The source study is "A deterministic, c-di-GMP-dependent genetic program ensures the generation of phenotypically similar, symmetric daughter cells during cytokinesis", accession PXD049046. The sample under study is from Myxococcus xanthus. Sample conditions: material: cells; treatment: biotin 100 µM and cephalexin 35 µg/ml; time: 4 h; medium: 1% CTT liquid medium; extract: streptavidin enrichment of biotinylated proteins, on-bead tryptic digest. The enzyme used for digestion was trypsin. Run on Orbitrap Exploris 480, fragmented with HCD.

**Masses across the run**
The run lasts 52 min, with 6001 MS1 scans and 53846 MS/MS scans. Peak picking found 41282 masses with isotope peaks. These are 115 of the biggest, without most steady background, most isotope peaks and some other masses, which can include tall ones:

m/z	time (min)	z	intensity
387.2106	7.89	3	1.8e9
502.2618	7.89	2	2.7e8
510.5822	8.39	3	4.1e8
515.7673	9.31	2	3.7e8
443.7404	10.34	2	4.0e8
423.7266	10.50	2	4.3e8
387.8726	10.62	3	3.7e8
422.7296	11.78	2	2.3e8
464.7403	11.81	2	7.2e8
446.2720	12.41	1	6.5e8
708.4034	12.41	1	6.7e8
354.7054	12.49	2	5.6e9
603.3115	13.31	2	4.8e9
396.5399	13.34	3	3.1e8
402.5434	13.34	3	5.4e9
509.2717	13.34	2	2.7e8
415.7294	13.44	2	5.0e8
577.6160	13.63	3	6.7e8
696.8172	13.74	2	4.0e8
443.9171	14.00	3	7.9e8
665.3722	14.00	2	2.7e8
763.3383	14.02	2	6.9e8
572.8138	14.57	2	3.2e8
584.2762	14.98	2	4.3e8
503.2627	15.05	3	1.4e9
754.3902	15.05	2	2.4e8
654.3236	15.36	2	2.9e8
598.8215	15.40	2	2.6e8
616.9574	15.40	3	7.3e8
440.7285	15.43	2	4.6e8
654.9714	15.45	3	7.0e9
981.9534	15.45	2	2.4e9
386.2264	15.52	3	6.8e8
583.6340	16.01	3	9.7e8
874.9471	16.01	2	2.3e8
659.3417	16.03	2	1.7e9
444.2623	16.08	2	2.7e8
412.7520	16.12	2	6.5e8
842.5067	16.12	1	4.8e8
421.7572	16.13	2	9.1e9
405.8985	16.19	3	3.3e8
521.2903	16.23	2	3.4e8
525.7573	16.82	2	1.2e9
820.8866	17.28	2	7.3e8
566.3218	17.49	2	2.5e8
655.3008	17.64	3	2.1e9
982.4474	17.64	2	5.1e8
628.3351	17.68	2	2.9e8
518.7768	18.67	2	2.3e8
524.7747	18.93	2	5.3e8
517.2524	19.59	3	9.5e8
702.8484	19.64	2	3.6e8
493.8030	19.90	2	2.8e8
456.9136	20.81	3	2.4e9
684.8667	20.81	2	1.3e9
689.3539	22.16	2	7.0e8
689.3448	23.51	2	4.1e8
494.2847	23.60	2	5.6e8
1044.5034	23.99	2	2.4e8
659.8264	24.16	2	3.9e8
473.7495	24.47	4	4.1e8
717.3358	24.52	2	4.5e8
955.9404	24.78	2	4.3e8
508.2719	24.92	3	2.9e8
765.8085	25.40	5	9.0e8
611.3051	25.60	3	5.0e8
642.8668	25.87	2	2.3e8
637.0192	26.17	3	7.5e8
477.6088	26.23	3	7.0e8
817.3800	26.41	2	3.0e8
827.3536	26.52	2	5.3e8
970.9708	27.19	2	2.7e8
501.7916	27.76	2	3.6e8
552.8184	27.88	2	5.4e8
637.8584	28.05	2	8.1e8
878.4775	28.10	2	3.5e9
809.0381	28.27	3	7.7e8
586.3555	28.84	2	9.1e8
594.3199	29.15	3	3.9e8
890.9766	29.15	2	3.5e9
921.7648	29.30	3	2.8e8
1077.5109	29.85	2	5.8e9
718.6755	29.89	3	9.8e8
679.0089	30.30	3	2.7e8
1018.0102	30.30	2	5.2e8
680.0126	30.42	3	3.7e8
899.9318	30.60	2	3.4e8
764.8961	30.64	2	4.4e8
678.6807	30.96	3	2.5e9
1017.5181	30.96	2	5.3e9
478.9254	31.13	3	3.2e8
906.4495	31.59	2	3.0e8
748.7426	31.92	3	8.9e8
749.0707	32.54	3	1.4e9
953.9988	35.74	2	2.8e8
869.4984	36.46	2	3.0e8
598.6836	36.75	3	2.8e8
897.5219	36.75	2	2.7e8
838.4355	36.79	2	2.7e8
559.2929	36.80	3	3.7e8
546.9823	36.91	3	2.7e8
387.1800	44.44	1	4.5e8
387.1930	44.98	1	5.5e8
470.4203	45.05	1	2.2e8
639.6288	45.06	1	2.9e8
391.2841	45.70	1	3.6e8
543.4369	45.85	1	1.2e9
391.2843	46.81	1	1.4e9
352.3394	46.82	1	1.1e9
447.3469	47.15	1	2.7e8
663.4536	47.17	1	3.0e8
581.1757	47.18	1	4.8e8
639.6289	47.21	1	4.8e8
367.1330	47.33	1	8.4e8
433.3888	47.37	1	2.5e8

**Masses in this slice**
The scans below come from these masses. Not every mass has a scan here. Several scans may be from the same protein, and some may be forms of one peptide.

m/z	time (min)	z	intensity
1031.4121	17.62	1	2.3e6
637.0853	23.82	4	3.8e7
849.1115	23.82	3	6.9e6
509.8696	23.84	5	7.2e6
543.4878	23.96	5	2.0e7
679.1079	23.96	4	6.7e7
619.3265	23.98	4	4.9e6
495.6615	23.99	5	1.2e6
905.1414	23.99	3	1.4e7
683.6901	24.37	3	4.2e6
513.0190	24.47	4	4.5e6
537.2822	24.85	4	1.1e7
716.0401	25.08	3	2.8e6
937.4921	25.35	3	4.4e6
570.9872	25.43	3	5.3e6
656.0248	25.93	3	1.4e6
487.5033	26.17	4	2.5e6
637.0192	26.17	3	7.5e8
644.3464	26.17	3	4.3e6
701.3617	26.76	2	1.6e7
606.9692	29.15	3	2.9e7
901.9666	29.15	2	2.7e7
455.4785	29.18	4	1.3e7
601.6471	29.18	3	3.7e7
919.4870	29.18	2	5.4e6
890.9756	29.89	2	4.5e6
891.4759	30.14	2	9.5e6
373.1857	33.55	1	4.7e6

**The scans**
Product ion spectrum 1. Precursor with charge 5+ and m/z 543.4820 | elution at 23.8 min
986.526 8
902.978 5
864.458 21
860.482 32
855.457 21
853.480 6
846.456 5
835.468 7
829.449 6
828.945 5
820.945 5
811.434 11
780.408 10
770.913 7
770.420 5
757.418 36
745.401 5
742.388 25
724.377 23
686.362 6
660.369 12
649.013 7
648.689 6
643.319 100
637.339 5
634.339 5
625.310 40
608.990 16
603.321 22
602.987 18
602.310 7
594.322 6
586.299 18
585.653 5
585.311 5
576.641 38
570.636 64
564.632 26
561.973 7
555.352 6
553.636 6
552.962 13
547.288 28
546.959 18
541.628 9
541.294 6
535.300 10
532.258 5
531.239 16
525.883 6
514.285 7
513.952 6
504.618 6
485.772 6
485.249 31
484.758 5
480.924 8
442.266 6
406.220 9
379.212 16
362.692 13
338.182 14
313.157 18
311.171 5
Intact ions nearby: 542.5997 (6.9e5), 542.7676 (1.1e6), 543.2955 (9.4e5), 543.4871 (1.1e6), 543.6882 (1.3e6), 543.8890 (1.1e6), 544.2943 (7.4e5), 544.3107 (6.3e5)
Ion assignments:
* 311.171 = b4
* 313.157 = y5-H2O^2
* 338.182 = y2
* 362.692 = y6-H2O^2
* 480.924 = b14^3
* 484.758 = y8-H2O^2
* 485.249 = y3
* 513.952 = b15^3
* 514.285 = b15^3 M+1
* 576.641 = b17^3
* 586.299 = y4
* 594.322 = int. PAAEKP
* 608.990 = b18^3
* 625.310 = y5-H2O
* 637.339 = y11^2
* 643.319 = y5
* 724.377 = y6-H2O
* 742.388 = y6
* 770.420 = b15^2
* 820.945 = b16^2
* 855.457 = b17-H2O^2
* 864.458 = b17^2
Possible peptides:
  APAAEKPVEKPGHQVTSPFVGTFYR, probability 90%
Source protein: Biotin carboxyl carrier protein of acetyl-CoA carboxylase (accB, Q1D0B8)

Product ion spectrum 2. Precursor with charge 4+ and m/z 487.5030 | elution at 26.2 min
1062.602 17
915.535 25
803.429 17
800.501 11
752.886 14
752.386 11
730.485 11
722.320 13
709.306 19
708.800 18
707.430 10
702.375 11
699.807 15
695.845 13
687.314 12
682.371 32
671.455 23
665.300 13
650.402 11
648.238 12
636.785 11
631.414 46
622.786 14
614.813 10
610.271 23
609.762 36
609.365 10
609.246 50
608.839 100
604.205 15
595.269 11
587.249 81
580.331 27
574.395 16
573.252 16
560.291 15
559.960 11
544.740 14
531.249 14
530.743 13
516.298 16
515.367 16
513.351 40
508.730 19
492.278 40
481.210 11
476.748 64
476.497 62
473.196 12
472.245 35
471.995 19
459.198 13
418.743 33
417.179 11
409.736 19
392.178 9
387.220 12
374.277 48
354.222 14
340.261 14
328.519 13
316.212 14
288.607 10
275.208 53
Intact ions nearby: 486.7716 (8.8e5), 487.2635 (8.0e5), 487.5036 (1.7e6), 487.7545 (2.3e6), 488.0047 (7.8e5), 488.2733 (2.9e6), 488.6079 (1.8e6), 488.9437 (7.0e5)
Ion assignments:
* 275.208 = y2
* 316.212 = y6^2
* 374.277 = y3
* 559.960 = y15^3
* 560.291 = y15^3 M+1
* 574.395 = y5
* 631.414 = y6
* 648.238 = b6
* 730.485 = y7
Possible peptides:
  TPAPDQPPFVEVGSIVKK and a calcium ion in place of two protons (+37.947 Da), position not fixed by the fragments, probability 40%
Source protein: Biotin carboxyl carrier protein of acetyl-CoA carboxylase (accB, Q1D0B8), if the peptide is right

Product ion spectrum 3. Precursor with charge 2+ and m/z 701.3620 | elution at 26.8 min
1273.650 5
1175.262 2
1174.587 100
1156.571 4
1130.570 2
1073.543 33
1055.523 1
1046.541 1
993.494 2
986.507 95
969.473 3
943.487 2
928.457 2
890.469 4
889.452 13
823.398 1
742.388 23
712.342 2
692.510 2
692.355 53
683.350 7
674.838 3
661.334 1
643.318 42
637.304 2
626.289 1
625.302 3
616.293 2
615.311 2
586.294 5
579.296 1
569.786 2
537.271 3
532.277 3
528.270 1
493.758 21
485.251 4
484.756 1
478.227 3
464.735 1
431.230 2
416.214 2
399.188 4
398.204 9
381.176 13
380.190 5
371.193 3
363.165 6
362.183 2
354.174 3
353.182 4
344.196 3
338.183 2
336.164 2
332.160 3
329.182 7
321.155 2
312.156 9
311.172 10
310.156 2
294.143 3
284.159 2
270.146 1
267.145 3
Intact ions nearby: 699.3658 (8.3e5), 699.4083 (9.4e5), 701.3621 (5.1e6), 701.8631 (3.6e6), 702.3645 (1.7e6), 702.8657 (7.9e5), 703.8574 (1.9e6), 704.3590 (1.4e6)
Compared with scan 1, the neutral mass is about 1311.66 Da lighter. Shared peaks include that scan's y2, y3, y4, y5 and y6.
Ion assignments:
* 311.172 = b3-H2O
* 312.156 = b3-NH3
* 321.155 = y2-NH3
* 329.182 = b3
* 332.160 = int. SPF
* 338.183 = y2
* 344.196 = int. PFV
* 398.204 = b4-H2O
* 399.188 = b4-NH3
* 416.214 = b4
* 431.230 = int. SPFV
* 484.756 = y8-H2O^2
* 485.251 = y3
* 493.758 = y8^2
* 528.270 = y9-H2O^2
* 537.271 = y9^2
* 586.294 = y4
* 625.302 = y5-H2O
* 626.289 = y5-NH3
* 643.318 = y5
* 692.355 = parent-H2O^2
* 742.388 = y6
* 889.452 = y7
* 969.473 = y8-NH3
* 986.507 = y8
* 1046.541 = b10-H2O
* 1055.523 = y9-H2O
* 1073.543 = y9
* 1156.571 = y10-H2O
* 1174.587 = y10
* 1273.650 = y11
Possible peptides:
  QVTSPFVGTFYR, probability 99%
Source protein: Biotin carboxyl carrier protein of acetyl-CoA carboxylase (accB, Q1D0B8)

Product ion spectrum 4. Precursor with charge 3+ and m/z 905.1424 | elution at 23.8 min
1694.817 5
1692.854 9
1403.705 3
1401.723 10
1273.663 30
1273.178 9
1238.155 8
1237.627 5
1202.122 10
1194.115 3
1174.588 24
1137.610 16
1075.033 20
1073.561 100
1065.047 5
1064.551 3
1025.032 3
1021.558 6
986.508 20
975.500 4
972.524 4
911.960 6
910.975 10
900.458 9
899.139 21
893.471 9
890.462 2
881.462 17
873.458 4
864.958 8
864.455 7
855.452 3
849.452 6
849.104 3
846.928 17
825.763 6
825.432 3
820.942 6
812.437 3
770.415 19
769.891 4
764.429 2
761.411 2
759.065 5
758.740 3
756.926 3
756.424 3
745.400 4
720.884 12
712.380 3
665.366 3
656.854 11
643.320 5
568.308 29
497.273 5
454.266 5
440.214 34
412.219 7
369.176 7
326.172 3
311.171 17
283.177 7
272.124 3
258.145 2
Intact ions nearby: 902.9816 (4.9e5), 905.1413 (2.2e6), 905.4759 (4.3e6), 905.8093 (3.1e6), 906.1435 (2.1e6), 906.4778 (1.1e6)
The same neutral mass as scan 1, in a different charge state and at about the same time. Recurring here: that scan's b4, b15^2, b16^2, b17^2 and y5.
Ion assignments:
* 258.145 = int. EK
* 272.124 = int. AAE
* 283.177 = a4
* 311.171 = b4
* 326.172 = int. PVE
* 369.176 = int. PAAE
* 412.219 = a5
* 440.214 = b5
* 454.266 = int. EKPV
* 497.273 = int. PAAEK
* 568.308 = b6
* 643.320 = y5
* 656.854 = b13^2
* 665.366 = b7
* 720.884 = b14^2
* 761.411 = b15-H2O^2
* 764.429 = b8
* 769.891 = y13^2
* 770.415 = b15^2
* 812.437 = b16-NH3^2
* 820.942 = b16^2
* 825.432 = y22^3
* 825.763 = y22^3 M+1
* 846.928 = y15^2
* 855.452 = b17-H2O^2
* 864.455 = b17^2
* 864.958 = b17^2 M+1
* 881.462 = y24^3
* 893.471 = b9
* 899.139 = parent-H2O^3
* 910.975 = y16^2
* 975.500 = y17^2
* 986.508 = y8
* 1021.558 = b10
* 1025.032 = y18^2
* 1064.551 = b21^2
* 1065.047 = y19-NH3^2
* 1137.610 = y20^2
* 1174.588 = y10
* 1202.122 = y21^2
* 1273.663 = y11
* 1401.723 = y12
* 1692.854 = y15
Possible peptides:
  APAAEKPVEKPGHQVTSPFVGTFYR, probability 99%
Source protein: Biotin carboxyl carrier protein of acetyl-CoA carboxylase (accB, Q1D0B8)

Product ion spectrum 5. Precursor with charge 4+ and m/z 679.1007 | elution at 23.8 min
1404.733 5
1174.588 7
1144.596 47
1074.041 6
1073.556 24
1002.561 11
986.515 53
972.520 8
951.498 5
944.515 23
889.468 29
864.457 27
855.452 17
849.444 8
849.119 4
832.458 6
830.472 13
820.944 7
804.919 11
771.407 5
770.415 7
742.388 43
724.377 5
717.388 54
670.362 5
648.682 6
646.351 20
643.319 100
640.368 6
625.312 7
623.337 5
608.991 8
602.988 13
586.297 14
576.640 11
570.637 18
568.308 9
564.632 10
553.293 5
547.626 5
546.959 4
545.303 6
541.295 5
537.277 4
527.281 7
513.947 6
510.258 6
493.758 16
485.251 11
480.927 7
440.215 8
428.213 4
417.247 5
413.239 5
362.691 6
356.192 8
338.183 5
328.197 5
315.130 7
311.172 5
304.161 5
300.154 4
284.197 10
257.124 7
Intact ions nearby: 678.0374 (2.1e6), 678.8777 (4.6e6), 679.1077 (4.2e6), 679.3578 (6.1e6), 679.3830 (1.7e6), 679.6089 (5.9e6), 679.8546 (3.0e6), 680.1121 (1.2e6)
Same neutral mass as scan 1, at another charge and at about the same time. Shared peaks include scan 1's b17^2, b17^3, b18^3, y2, y3, y4, y5 and y6.
Ion assignments:
* 311.172 = b4
* 338.183 = y2
* 362.691 = y6-H2O^2
* 440.215 = b5
* 480.927 = b14^3
* 485.251 = y3
* 493.758 = y8^2
* 513.947 = b15^3
* 537.277 = y9^2
* 547.626 = b16^3
* 568.308 = b6
* 576.640 = b17^3
* 586.297 = y4
* 608.991 = b18^3
* 625.312 = y5-H2O
* 643.319 = y5
* 724.377 = y6-H2O
* 742.388 = y6
* 770.415 = b15^2
* 820.944 = b16^2
* 849.119 = y23^3
* 855.452 = b17-H2O^2
* 864.457 = b17^2
* 986.515 = y8
* 1174.588 = y10
Possible peptides:
  APAAEKPVEKPGHQVTSPFVGTFYR, probability 90%
Source protein: Biotin carboxyl carrier protein of acetyl-CoA carboxylase (accB, Q1D0B8)

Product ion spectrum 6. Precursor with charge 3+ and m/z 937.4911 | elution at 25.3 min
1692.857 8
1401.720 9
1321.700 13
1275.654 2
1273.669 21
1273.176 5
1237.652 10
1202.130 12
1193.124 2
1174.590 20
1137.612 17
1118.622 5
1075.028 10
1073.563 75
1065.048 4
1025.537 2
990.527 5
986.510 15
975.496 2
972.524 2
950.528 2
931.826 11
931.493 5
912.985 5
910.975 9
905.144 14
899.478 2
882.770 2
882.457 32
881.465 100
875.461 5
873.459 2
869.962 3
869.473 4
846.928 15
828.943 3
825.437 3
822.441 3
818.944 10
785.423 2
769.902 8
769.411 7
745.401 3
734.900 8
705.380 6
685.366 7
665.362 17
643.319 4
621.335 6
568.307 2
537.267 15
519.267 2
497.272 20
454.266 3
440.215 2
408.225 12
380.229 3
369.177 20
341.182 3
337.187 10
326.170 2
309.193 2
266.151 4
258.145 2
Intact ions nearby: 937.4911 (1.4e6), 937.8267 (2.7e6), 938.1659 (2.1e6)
Compared with scan 4, the neutral mass is about 97.05 Da heavier. Shared peaks include that scan's y13^2, y15, y15^2, y16^2, y17^2, y20^2, y21^2 and y24^3. Moved by the same mass: scan 4's b4 to 408.225 (b5 here), b5 to 537.267 (b6 here), b6 to 665.362 (b7 here), b9 to 990.527 (b10 here), b10 to 1118.622 (b11 here).
Ion assignments:
* 258.145 = int. EK
* 266.151 = b3
* 309.193 = a4
* 326.170 = int. PVE
* 337.187 = b4
* 369.177 = int. PAAE
* 380.229 = a5
* 408.225 = b5
* 454.266 = int. EKPV
* 497.272 = int. PAAEK
* 519.267 = int. PGHQV
* 537.267 = b6
* 643.319 = y5
* 665.362 = b7
* 705.380 = b14^2
* 769.411 = b15^2
* 769.902 = y13^2
* 818.944 = b16^2
* 846.928 = y15^2
* 869.473 = b17^2
* 881.465 = y24^3
* 905.144 = y25^3
* 910.975 = y16^2
* 912.985 = b18^2
* 931.493 = parent-H2O^3
* 931.826 = parent-NH3^3
* 972.524 = b10-H2O
* 975.496 = y17^2
* 986.510 = y8
* 990.527 = b10
* 1065.048 = y19-NH3^2
* 1118.622 = b11
* 1137.612 = y20^2
* 1174.590 = y10
* 1193.124 = y21-H2O^2
* 1202.130 = y21^2
* 1237.652 = y22^2
* 1273.176 = y23^2
* 1273.669 = y11
* 1321.700 = y24^2
* 1401.720 = y12
* 1692.857 = y15
Possible peptides:
  PAPAAEKPVEKPGHQVTSPFVGTFYR, probability 99%
Source protein: Biotin carboxyl carrier protein of acetyl-CoA carboxylase (accB, Q1D0B8)

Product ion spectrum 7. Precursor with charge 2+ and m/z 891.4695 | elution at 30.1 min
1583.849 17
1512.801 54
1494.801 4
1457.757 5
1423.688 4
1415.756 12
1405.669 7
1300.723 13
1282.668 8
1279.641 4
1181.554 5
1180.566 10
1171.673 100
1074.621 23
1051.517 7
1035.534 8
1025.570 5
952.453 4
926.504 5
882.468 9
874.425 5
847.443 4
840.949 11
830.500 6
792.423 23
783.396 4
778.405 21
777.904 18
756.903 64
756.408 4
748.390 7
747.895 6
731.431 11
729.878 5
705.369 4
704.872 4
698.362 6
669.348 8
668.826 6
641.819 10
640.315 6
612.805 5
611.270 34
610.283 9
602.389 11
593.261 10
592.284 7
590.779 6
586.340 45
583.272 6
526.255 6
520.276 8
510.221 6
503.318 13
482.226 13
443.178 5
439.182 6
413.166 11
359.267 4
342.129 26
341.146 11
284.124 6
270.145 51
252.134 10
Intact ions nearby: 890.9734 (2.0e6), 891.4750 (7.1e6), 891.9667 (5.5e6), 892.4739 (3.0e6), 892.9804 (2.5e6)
Ion assignments:
* 252.134 = b3-H2O
* 270.145 = b3
* 284.124 = int. APD
* 342.129 = int. PDQ[Deamidated]
* 359.267 = y3
* 413.166 = int. APDQ[Deamidated]
* 439.182 = int. PDQ[Deamidated]P
* 482.226 = b5
* 503.318 = y5
* 510.221 = int. PAPDQ[Deamidated]
* 583.272 = a6
* 586.340 = y11^2
* 593.261 = b6-H2O
* 602.389 = y6
* 611.270 = b6
* 731.431 = y7
* 747.895 = y14-H2O^2
* 748.390 = y14-NH3^2
* 756.903 = y14^2
* 792.423 = y15^2
* 830.500 = y8
* 840.949 = y16^2
* 882.468 = parent-H2O^2
* 952.453 = b9
* 1051.517 = b10
* 1074.621 = y10
* 1171.673 = y11
* 1180.566 = b11
* 1279.641 = b12
* 1300.723 = y12
* 1405.669 = b14-H2O
* 1415.756 = y13
* 1423.688 = b14
* 1494.801 = y14-H2O
* 1512.801 = y14
* 1583.849 = y15
Possible peptides:
  TPAPDQ[Deamidated]PPFVEVGSIVK, probability 99%
Source protein: Biotin carboxyl carrier protein of acetyl-CoA carboxylase (accB, Q1D0B8)

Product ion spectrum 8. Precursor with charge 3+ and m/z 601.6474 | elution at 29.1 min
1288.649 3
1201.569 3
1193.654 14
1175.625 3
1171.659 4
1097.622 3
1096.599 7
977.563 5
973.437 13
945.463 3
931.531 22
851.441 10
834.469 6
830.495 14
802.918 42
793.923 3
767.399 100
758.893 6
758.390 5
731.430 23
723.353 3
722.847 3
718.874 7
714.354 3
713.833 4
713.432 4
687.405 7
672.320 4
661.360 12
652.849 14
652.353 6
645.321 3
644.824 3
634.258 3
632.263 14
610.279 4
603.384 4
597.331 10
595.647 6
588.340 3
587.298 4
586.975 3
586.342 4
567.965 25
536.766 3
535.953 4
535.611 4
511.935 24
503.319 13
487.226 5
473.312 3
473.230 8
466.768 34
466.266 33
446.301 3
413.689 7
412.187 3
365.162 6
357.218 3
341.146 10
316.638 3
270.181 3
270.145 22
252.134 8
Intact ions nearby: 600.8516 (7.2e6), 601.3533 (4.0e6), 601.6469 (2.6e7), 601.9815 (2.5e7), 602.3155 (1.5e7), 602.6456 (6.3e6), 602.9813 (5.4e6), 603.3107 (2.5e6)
Ion assignments: nothing assigned
Possible peptides: no peptide assigned

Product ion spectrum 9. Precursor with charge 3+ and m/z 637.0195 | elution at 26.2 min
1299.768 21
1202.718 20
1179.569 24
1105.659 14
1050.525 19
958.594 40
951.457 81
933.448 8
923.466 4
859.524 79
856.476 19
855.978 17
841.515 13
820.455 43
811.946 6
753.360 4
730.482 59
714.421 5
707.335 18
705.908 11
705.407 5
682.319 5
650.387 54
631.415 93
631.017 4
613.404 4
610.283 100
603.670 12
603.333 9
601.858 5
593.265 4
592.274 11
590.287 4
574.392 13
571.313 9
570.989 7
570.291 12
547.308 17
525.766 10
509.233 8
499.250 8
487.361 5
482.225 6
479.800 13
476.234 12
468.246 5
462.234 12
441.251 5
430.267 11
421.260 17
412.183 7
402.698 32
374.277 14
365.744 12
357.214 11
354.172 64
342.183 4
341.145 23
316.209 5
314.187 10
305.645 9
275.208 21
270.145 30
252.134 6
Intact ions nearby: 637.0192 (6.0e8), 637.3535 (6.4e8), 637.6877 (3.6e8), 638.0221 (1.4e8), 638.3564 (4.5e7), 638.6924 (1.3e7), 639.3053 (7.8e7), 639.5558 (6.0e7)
Ion assignments:
* 252.134 = b3-H2O
* 270.145 = b3
* 275.208 = y2
* 316.209 = y6^2
* 341.145 = int. PDQ
* 342.183 = int. PPF
* 357.214 = int. VGSI
* 365.744 = y7^2
* 374.277 = y3
* 412.183 = int. APDQ
* 421.260 = y8-H2O^2
* 430.267 = y8^2
* 441.251 = int. PPFV
* 479.800 = y9^2
* 482.225 = b5
* 487.361 = y4
* 547.308 = y15^3
* 570.291 = int. PPFVE
* 570.989 = y16^3
* 574.392 = y5
* 592.274 = b6-H2O
* 601.858 = y11^2
* 610.283 = b6
* 613.404 = y6-H2O
* 631.017 = parent-H2O^3
* 631.415 = y6
* 650.387 = y12^2
* 682.319 = int. PDQPPF
* 705.407 = y13-H2O^2
* 705.908 = y13-NH3^2
* 707.335 = b7
* 714.421 = y13^2
* 730.482 = y7
* 811.946 = y15-NH3^2
* 820.455 = y15^2
* 841.515 = y8-H2O
* 855.978 = y16^2
* 856.476 = y16^2 M+1
* 859.524 = y8
* 923.466 = a9
* 933.448 = b9-H2O
* 951.457 = b9
* 958.594 = y9
* 1050.525 = b10
* 1105.659 = y10
* 1179.569 = b11
* 1202.718 = y11
* 1299.768 = y12
Possible peptides:
  PTAPDQPPFVEVGSIVKK, probability 35%
  TPAPDQPPFVEVGSIVKK, probability 35%

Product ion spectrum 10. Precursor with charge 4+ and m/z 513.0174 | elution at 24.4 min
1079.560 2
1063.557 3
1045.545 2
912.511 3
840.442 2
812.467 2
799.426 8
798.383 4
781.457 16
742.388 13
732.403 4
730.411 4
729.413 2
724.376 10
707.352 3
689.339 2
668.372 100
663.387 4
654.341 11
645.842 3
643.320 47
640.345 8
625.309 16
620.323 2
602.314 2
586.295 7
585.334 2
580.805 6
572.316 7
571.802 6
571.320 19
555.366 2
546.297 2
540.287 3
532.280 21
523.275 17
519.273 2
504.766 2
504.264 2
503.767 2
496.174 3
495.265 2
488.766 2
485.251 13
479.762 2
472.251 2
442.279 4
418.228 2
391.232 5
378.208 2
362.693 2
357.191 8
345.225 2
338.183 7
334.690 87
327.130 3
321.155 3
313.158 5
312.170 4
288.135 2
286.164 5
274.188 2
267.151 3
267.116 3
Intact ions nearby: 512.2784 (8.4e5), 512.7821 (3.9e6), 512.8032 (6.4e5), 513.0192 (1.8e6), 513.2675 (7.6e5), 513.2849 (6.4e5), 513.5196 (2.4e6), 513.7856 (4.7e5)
Against scan 3, this peptide measures about 647.33 Da heavier. Shared peaks include scan 3's y2, y3, y4, y5 and y6. Moved by the same mass: that scan's b4 to 1063.557 (b10 here).
Ion assignments:
* 313.158 = y5-H2O^2
* 321.155 = y2-NH3
* 338.183 = y2
* 362.693 = y6-H2O^2
* 479.762 = b9-H2O^2
* 485.251 = y3
* 488.766 = b9^2
* 523.275 = b10-H2O^2
* 532.280 = b10^2
* 571.802 = b11-H2O^2
* 580.805 = b11^2
* 586.295 = y4
* 625.309 = y5-H2O
* 643.320 = y5
* 654.341 = b12^2
* 724.376 = y6-H2O
* 742.388 = y6
* 1045.545 = b10-H2O
* 1063.557 = b10
Possible peptides:
  VEKPGHQVTSPFVGTFYR, probability 90%
Source protein: Biotin carboxyl carrier protein of acetyl-CoA carboxylase (accB, Q1D0B8)

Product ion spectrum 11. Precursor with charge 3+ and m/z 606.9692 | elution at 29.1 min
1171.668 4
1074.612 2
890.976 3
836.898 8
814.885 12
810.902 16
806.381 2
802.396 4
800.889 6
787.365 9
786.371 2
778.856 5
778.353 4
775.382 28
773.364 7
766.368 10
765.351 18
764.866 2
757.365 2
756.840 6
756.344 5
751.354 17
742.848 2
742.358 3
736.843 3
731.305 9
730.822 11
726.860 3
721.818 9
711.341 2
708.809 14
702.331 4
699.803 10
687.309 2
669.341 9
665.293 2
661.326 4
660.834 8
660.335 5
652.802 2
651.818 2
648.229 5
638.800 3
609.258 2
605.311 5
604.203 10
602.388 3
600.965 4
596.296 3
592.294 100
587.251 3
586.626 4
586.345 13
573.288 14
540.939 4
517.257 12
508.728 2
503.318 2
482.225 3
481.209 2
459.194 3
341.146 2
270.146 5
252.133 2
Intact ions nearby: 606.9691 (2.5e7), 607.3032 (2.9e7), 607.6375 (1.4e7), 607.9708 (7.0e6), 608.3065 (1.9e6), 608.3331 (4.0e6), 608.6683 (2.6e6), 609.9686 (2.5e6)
Ion assignments: nothing assigned
Possible peptides: not identified

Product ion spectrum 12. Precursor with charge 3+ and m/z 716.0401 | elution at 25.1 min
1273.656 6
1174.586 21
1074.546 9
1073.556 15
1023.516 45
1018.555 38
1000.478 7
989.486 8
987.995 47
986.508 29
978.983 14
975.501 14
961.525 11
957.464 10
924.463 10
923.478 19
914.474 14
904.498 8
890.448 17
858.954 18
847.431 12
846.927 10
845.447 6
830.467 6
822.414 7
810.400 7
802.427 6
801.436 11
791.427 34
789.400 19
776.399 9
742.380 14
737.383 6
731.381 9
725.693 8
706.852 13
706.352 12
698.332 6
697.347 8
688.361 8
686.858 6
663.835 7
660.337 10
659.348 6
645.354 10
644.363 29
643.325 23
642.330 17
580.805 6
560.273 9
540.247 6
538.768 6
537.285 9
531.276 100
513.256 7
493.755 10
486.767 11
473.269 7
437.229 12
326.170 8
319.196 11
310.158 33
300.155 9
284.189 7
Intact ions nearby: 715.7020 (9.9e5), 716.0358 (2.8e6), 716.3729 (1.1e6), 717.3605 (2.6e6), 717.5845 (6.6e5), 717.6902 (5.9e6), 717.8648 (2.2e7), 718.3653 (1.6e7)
Relative to scan 10, this peptide measures about 97.06 Da heavier. The peaks in common include scan 10's y5 and y6. Shifted by that mass, divided by the ion's charge: that scan's b9^2 to 537.285 (b10^2 here), b10^2 to 580.805 (b11^2 here).
Ion assignments:
* 326.170 = b3
* 437.229 = b8^2
* 486.767 = b9^2
* 493.755 = y8^2
* 537.285 = b10^2
* 580.805 = b11^2
* 643.325 = y5
* 742.380 = y6
* 789.400 = y14-H2O^2
* 846.927 = y15^2
* 847.431 = y15^2 M+1
* 975.501 = y17^2
* 986.508 = y8
* 1073.556 = b10
* 1174.586 = y10
* 1273.656 = y11
Possible peptides:
  PVEKPGHQVTSPFVGTFYR, probability 99%
Source protein: Biotin carboxyl carrier protein of acetyl-CoA carboxylase (accB, Q1D0B8)

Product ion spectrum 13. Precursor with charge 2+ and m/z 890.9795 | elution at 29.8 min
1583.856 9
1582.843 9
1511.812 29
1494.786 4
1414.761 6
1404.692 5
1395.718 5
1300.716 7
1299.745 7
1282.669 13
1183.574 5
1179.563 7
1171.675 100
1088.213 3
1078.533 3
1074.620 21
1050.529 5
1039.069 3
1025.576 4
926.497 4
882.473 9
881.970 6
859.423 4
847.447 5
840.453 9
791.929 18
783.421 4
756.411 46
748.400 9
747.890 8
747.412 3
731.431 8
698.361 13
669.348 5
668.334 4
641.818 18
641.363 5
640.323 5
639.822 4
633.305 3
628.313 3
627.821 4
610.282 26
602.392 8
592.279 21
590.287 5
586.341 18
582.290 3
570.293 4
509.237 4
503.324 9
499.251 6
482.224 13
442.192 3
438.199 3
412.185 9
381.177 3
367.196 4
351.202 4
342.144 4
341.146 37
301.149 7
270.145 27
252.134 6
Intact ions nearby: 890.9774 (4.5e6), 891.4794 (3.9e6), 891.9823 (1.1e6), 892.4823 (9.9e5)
Against scan 7, this peptide measures about 0.98 Da lighter. The peaks in common include scan 7's b3, b5, y5, y6, y7, y10, y11 and y11^2. Shifted by that mass: that scan's b6 to 610.282, b10 to 1050.529, b11 to 1179.563, y12 to 1299.745, y13 to 1414.761.
Ion assignments:
* 252.134 = b3-H2O
* 270.145 = b3
* 341.146 = int. PDQ
* 367.196 = b4
* 381.177 = int. PAPD
* 412.185 = int. APDQ
* 438.199 = int. PDQP
* 482.224 = b5
* 503.324 = y5
* 509.237 = int. PAPDQ
* 570.293 = int. PPFVE
* 582.290 = a6
* 586.341 = y11^2
* 592.279 = b6-H2O
* 602.392 = y6
* 610.282 = b6
* 641.363 = y12-H2O^2
* 731.431 = y7
* 747.412 = y14-H2O^2
* 747.890 = y14-NH3^2
* 756.411 = y14^2
* 783.421 = y15-NH3^2
* 791.929 = y15^2
* 840.453 = y16^2
* 881.970 = parent-H2O^2
* 882.473 = parent-NH3^2
* 1050.529 = b10
* 1074.620 = y10
* 1171.675 = y11
* 1179.563 = b11
* 1299.745 = y12
* 1404.692 = b14-H2O
* 1414.761 = y13
* 1494.786 = y14-NH3
* 1511.812 = y14
* 1582.843 = y15
* 1583.856 = y15 M+1
Possible peptides:
  TPAPDQPPFVEVGSIVK, probability 99%
Source protein: Biotin carboxyl carrier protein of acetyl-CoA carboxylase (accB, Q1D0B8)

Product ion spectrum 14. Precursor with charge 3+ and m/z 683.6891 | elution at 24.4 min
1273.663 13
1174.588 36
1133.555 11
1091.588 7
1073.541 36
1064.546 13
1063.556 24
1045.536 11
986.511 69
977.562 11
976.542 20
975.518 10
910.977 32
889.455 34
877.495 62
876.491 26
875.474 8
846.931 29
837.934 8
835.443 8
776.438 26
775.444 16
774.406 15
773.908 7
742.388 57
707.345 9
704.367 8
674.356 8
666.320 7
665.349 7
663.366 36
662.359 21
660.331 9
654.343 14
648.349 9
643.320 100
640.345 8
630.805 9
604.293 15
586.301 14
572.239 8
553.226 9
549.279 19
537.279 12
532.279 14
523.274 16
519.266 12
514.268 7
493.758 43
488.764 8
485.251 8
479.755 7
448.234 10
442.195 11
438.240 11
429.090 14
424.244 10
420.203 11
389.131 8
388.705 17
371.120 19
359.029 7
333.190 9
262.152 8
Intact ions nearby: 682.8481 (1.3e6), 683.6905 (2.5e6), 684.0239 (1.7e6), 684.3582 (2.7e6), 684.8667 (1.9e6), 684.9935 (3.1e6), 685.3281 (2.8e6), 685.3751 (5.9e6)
Same neutral mass as scan 10, at another charge and at about the same time. Recurring here: scan 10's b9^2, b10, b10^2, b12^2, y3, y4, y5 and y6.
Ion assignments:
* 388.705 = b7^2
* 420.203 = int. PGHQ
* 438.240 = b8^2
* 479.755 = b9-H2O^2
* 485.251 = y3
* 488.764 = b9^2
* 493.758 = y8^2
* 519.266 = int. PGHQV
* 523.274 = b10-H2O^2
* 532.279 = b10^2
* 537.279 = y9^2
* 586.301 = y4
* 643.320 = y5
* 648.349 = b6
* 654.343 = b12^2
* 742.388 = y6
* 773.908 = b15-H2O^2
* 774.406 = b15-NH3^2
* 837.934 = y15-H2O^2
* 846.931 = y15^2
* 875.474 = b8
* 889.455 = y7
* 910.977 = y16^2
* 986.511 = y8
* 1045.536 = b10-H2O
* 1063.556 = b10
* 1073.541 = y9
* 1174.588 = y10
* 1273.663 = y11
Possible peptides:
  VEKPGHQVTSPFVGTFYR, probability 99%
Source protein: Biotin carboxyl carrier protein of acetyl-CoA carboxylase (accB, Q1D0B8)

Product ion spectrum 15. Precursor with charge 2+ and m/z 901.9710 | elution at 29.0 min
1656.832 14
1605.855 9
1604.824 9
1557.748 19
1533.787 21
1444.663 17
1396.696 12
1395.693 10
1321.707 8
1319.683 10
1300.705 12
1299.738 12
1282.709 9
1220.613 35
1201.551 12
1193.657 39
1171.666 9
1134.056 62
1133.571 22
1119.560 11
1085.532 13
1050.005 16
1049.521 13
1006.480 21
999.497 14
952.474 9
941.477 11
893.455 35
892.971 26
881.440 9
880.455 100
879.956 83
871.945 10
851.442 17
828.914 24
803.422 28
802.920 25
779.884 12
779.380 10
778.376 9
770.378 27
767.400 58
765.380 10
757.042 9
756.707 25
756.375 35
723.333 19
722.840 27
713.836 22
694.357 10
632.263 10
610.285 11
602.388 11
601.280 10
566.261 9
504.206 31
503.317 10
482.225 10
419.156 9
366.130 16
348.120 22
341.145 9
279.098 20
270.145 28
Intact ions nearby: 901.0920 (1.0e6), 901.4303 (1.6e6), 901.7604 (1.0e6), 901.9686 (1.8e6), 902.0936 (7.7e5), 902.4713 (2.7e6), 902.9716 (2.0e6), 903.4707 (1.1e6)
Relative to scan 13, the neutral mass is about 21.98 Da heavier. Recurring here: scan 13's b3, b5, b6, y5 and y6. Moved by the same mass, divided by the ion's charge: scan 13's b11 to 1201.551, y11 to 1193.657, y12 to 1321.707, y14 to 1533.787, y14^2 to 767.400.
Ion assignments:
* 270.145 = b3
* 341.145 = int. PDQ
* 482.225 = b5
* 503.317 = y5
* 602.388 = y6
* 610.285 = b6
* 767.400 = y14^2
* 802.920 = y15^2
* 803.422 = y15^2 M+1
* 851.442 = y16^2
* 892.971 = parent-H2O^2
* 893.455 = parent-NH3^2
* 1193.657 = y11
* 1201.551 = b11
* 1321.707 = y12
* 1444.663 = b14
* 1533.787 = y14
* 1557.748 = b15
* 1604.824 = y15
* 1656.832 = b16
Possible peptides:
  TPAPDQPPFVEVGSIVK + a sodium ion in place of a proton (+21.982 Da) (site open), probability 90%
Source protein: Biotin carboxyl carrier protein of acetyl-CoA carboxylase (accB, Q1D0B8)

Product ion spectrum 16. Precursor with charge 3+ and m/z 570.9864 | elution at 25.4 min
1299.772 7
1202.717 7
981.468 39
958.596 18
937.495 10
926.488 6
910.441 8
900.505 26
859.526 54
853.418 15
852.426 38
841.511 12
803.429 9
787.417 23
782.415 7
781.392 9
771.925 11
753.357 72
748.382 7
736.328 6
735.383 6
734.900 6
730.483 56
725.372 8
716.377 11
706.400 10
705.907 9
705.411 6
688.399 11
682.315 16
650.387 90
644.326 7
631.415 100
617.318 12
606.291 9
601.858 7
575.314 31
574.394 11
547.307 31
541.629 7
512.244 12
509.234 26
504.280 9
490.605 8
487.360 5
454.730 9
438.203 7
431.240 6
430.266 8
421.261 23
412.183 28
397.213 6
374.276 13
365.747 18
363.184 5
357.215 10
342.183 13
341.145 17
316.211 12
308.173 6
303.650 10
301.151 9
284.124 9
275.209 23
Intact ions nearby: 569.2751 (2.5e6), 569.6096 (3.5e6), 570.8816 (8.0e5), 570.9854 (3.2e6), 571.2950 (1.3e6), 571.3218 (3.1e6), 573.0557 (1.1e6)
Ion assignments:
* 275.209 = y2
* 284.124 = b3
* 316.211 = y6^2
* 341.145 = int. PDQ
* 342.183 = int. PPF
* 357.215 = int. VGSI
* 365.747 = y7^2
* 374.276 = y3
* 412.183 = b4
* 421.261 = y8-H2O^2
* 430.266 = y8^2
* 487.360 = y4
* 509.234 = b5
* 547.307 = y15^3
* 574.394 = y5
* 601.858 = y11^2
* 606.291 = b6
* 631.415 = y6
* 650.387 = y12^2
* 705.411 = y13-H2O^2
* 705.907 = y13-NH3^2
* 730.483 = y7
* 736.328 = b7-NH3
* 753.357 = b7
* 771.925 = y14^2
* 841.511 = y8-H2O
* 852.426 = b8
* 859.526 = y8
* 958.596 = y9
* 981.468 = b9
* 1202.717 = y11
* 1299.772 = y12
Possible peptides:
  APDQPPFVEVGSIVKK, probability 95%
Source protein: Biotin carboxyl carrier protein of acetyl-CoA carboxylase (accB, Q1D0B8)

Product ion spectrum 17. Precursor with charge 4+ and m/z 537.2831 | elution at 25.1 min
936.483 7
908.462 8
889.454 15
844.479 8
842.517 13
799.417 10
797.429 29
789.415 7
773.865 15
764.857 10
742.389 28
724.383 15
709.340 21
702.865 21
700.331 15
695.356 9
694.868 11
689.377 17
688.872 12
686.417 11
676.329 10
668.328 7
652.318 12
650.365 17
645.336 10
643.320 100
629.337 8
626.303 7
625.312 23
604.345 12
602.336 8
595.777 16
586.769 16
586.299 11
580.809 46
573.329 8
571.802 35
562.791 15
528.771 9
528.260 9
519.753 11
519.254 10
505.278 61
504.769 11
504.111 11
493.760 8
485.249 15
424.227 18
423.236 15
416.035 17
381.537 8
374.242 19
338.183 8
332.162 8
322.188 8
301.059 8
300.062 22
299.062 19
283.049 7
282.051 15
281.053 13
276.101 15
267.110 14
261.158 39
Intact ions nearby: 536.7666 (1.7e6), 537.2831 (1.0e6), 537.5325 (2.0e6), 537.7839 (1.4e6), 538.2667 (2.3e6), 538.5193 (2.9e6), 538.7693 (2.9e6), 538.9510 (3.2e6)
The same neutral mass as scan 12, at another charge and at about the same time. The peaks in common include scan 12's b11^2, y5, y6 and y8^2.
Ion assignments:
* 332.162 = int. SPF
* 338.183 = y2
* 485.249 = y3
* 493.760 = y8^2
* 528.771 = b10-NH3^2
* 571.802 = b11-H2O^2
* 580.809 = b11^2
* 586.299 = y4
* 625.312 = y5-H2O
* 626.303 = y5-NH3
* 629.337 = b12^2
* 643.320 = y5
* 702.865 = b13^2
* 724.383 = y6-H2O
* 742.389 = y6
* 889.454 = y7
Possible peptides:
  PVEKPGHQVTSPFVGTFYR, probability 90%
Source protein: Biotin carboxyl carrier protein of acetyl-CoA carboxylase (accB, Q1D0B8)

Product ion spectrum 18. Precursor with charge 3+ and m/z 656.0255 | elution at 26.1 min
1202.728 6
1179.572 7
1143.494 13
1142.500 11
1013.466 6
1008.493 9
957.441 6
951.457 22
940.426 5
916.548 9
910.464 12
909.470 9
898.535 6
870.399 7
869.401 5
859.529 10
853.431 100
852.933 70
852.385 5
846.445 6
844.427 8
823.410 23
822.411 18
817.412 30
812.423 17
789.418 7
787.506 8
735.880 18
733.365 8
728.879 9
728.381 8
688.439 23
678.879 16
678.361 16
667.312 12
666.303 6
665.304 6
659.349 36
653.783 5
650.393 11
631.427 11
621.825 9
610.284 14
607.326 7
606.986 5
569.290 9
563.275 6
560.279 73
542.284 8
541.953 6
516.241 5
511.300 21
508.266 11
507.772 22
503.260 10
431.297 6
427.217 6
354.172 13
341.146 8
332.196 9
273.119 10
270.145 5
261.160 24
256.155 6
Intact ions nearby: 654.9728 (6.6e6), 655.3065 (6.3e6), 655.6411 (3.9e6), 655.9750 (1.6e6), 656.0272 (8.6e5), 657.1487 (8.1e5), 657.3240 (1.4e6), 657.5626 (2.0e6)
Ion assignments:
* 270.145 = b3
* 431.297 = y3
* 610.284 = b6
* 688.439 = y6
* 787.506 = y7
* 898.535 = y8-H2O
* 916.548 = y8
* 951.457 = b9
* 1179.572 = b11
Possible peptides:
  TPAPDQPPFVEVGSIVK[Carbamidomethyl]K, probability 35%
Source protein: Biotin carboxyl carrier protein of acetyl-CoA carboxylase (accB, Q1D0B8), if the peptide is right

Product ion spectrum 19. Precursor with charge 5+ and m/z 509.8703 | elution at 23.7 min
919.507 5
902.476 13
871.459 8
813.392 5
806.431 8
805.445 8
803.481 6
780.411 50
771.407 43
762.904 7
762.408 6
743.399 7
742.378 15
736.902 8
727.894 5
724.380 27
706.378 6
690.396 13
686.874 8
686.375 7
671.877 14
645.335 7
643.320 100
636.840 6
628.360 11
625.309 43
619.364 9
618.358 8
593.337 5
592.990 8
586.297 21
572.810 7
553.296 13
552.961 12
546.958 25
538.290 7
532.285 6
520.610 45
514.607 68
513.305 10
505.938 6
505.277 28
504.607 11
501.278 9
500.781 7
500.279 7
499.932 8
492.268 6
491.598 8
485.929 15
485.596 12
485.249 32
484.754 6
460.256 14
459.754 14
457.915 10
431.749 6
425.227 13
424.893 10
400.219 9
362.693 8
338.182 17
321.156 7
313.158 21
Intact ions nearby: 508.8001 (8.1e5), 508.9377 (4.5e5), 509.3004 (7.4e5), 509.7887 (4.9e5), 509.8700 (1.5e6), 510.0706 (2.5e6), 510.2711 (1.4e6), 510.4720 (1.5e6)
Relative to scan 1, the neutral mass is about 168.06 Da lighter. Shared peaks include that scan's y2, y3, y4, y5 and y6. Shifted by that mass, divided by the ion's charge: that scan's b14^3 to 424.893 (b12^3 here), b15^2 to 686.375 (b13^2 here), b16^2 to 736.902 (b14^2 here), b17^2 to 780.411 (b15^2 here), b17^3 to 520.610 (b15^3 here).
Ion assignments:
* 313.158 = y5-H2O^2
* 321.156 = y2-NH3
* 338.182 = y2
* 362.693 = y6-H2O^2
* 400.219 = b4
* 424.893 = b12^3
* 425.227 = b12^3 M+1
* 457.915 = b13^3
* 484.754 = y8-H2O^2
* 485.249 = y3
* 491.598 = b14^3
* 520.610 = b15^3
* 552.961 = b16^3
* 553.296 = b16^3 M+1
* 572.810 = b11^2
* 586.297 = y4
* 625.309 = y5-H2O
* 636.840 = b12^2
* 643.320 = y5
* 686.375 = b13^2
* 686.874 = b13^2 M+1
* 724.380 = y6-H2O
* 727.894 = b14-H2O^2
* 736.902 = b14^2
* 742.378 = y6
* 771.407 = b15-H2O^2
* 780.411 = b15^2
* 902.476 = b17^2
Possible peptides:
  AAEKPVEKPGHQVTSPFVGTFYR, probability 99%
Source protein: Biotin carboxyl carrier protein of acetyl-CoA carboxylase (accB, Q1D0B8)

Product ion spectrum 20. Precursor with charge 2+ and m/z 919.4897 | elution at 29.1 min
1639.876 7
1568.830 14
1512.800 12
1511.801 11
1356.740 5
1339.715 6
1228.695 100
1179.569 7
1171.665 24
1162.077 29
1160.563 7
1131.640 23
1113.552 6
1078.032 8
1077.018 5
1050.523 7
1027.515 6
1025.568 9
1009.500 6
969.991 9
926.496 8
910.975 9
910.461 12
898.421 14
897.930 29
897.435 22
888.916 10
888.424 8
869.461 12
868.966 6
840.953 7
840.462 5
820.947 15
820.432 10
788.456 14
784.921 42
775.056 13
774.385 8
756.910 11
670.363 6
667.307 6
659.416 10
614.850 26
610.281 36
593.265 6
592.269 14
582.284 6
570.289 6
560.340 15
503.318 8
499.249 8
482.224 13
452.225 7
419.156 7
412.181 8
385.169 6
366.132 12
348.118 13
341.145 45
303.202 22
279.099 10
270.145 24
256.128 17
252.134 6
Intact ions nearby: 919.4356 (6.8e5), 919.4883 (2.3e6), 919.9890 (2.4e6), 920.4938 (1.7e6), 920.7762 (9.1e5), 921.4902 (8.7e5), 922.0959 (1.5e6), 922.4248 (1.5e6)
Ion assignments: nothing assigned
Possible peptides: unidentified

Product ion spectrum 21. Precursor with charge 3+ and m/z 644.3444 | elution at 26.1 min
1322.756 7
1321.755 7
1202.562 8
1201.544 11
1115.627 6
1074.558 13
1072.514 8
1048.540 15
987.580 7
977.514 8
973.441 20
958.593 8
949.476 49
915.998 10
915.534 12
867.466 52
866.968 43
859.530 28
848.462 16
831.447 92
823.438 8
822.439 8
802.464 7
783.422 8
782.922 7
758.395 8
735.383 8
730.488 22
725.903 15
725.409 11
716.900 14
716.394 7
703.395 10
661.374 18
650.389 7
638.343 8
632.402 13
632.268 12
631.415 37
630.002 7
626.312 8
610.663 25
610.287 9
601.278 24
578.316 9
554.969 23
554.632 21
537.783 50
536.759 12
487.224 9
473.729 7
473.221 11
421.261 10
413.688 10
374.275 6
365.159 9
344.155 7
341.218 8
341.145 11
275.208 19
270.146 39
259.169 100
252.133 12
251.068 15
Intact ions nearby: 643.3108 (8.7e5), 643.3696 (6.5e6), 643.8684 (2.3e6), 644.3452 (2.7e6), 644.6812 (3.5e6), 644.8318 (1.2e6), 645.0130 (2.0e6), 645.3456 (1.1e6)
Ion assignments: nothing assigned
Possible peptides: no reliable match

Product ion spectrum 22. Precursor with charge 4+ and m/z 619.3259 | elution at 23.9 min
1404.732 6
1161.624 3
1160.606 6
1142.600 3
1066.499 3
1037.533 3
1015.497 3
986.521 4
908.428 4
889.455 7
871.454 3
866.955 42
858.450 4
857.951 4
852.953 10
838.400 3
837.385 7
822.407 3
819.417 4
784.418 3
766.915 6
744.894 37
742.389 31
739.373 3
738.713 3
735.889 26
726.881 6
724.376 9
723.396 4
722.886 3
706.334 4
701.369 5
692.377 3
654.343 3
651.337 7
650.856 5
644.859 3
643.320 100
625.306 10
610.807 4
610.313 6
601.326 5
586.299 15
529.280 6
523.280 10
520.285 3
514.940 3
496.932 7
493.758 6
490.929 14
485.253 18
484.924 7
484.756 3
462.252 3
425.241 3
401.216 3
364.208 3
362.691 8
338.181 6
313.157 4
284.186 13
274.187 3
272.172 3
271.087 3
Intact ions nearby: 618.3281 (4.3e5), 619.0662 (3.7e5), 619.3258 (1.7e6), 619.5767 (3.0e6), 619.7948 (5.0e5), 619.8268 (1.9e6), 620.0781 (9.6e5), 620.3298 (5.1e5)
Compared with scan 19, the neutral mass is about 71.04 Da lighter. Recurring here: that scan's y2, y3, y4, y5 and y6. Moved by the same mass, divided by the ion's charge: that scan's b12^2 to 601.326 (b11^2 here), b12^3 to 401.216 (b11^3 here), b13^2 to 650.856 (b12^2 here), b14^2 to 701.369 (b13^2 here), b15^2 to 744.894 (b14^2 here).
Ion assignments:
* 313.157 = y5-H2O^2
* 338.181 = y2
* 362.691 = y6-H2O^2
* 401.216 = b11^3
* 484.756 = y8-H2O^2
* 485.253 = y3
* 493.758 = y8^2
* 496.932 = b14^3
* 529.280 = b15^3
* 586.299 = y4
* 601.326 = b11^2
* 625.306 = y5-H2O
* 643.320 = y5
* 650.856 = b12^2
* 654.343 = b6
* 692.377 = b13-H2O^2
* 701.369 = b13^2
* 724.376 = y6-H2O
* 735.889 = b14-H2O^2
* 742.389 = y6
* 744.894 = b14^2
* 784.418 = b15-H2O^2
* 857.951 = b16-H2O^2
* 858.450 = b16-NH3^2
* 866.955 = b16^2
* 871.454 = y7-H2O
* 889.455 = y7
* 986.521 = y8
Possible peptides:
  AEKPVEKPGHQVTSPFVGTFYR, probability 99%
Source protein: Biotin carboxyl carrier protein of acetyl-CoA carboxylase (accB, Q1D0B8)

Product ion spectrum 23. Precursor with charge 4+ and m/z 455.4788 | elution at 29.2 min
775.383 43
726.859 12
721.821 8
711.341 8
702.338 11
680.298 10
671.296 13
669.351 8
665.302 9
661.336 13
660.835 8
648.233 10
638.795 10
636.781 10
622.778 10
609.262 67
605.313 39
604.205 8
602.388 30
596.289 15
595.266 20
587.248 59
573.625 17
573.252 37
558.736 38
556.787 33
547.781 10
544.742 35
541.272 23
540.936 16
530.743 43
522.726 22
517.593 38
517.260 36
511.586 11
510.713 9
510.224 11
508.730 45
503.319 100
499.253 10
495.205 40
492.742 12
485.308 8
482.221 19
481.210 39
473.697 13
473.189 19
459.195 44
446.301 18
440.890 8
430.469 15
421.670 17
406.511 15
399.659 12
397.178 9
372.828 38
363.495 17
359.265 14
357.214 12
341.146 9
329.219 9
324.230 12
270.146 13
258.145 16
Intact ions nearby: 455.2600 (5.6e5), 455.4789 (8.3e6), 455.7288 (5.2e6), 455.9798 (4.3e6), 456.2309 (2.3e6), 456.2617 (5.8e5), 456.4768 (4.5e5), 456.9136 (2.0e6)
Ion assignments: nothing assigned
Possible peptides: no confident match

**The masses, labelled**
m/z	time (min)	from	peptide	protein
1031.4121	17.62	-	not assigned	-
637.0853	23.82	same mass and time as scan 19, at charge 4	AAEKPVEKPGHQVTSPFVGTFYR	accB
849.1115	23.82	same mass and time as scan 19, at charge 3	AAEKPVEKPGHQVTSPFVGTFYR	accB
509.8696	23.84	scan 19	AAEKPVEKPGHQVTSPFVGTFYR	accB
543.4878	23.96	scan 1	APAAEKPVEKPGHQVTSPFVGTFYR	accB
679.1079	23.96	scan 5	APAAEKPVEKPGHQVTSPFVGTFYR	accB
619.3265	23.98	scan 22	AEKPVEKPGHQVTSPFVGTFYR	accB
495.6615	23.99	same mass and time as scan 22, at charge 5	AEKPVEKPGHQVTSPFVGTFYR	accB
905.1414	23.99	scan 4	APAAEKPVEKPGHQVTSPFVGTFYR	accB
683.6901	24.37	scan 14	VEKPGHQVTSPFVGTFYR	accB
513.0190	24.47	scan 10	VEKPGHQVTSPFVGTFYR	accB
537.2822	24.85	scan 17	PVEKPGHQVTSPFVGTFYR	accB
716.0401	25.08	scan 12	PVEKPGHQVTSPFVGTFYR	accB
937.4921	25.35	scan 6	PAPAAEKPVEKPGHQVTSPFVGTFYR	accB
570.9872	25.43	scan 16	APDQPPFVEVGSIVKK	accB
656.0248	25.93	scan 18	TPAPDQPPFVEVGSIVK[Carbamidomethyl]K (only a guess)	accB, if the peptide is right
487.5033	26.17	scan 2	TPAPDQPPFVEVGSIVKK, carrying a calcium ion in place of two protons (+37.947 Da) at an undetermined site (only a guess)	accB, if the peptide is right
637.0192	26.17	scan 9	PTAPDQPPFVEVGSIVKK (only a guess)	-
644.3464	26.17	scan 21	not assigned	-
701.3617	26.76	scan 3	QVTSPFVGTFYR	accB
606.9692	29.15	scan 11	not assigned	-
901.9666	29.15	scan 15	TPAPDQPPFVEVGSIVK plus a sodium ion in place of a proton (+21.982 Da), site not determined	accB
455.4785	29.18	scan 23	not assigned	-
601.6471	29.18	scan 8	not assigned	-
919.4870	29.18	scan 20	not assigned	-
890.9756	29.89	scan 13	TPAPDQPPFVEVGSIVK	accB
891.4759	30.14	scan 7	TPAPDQ[Deamidated]PPFVEVGSIVK	accB
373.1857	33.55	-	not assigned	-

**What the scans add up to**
- Scans 1, 3, 4, 5, 6, 7, 10, 12, 13, 14, 15, 16, 17, 19 and 22: 9 peptides of Biotin carboxyl carrier protein of acetyl-CoA carboxylase (accB, Q1D0B8). These scans cover residues 109-152 of its 199 residues. Scans 2 and 18 may belong here too.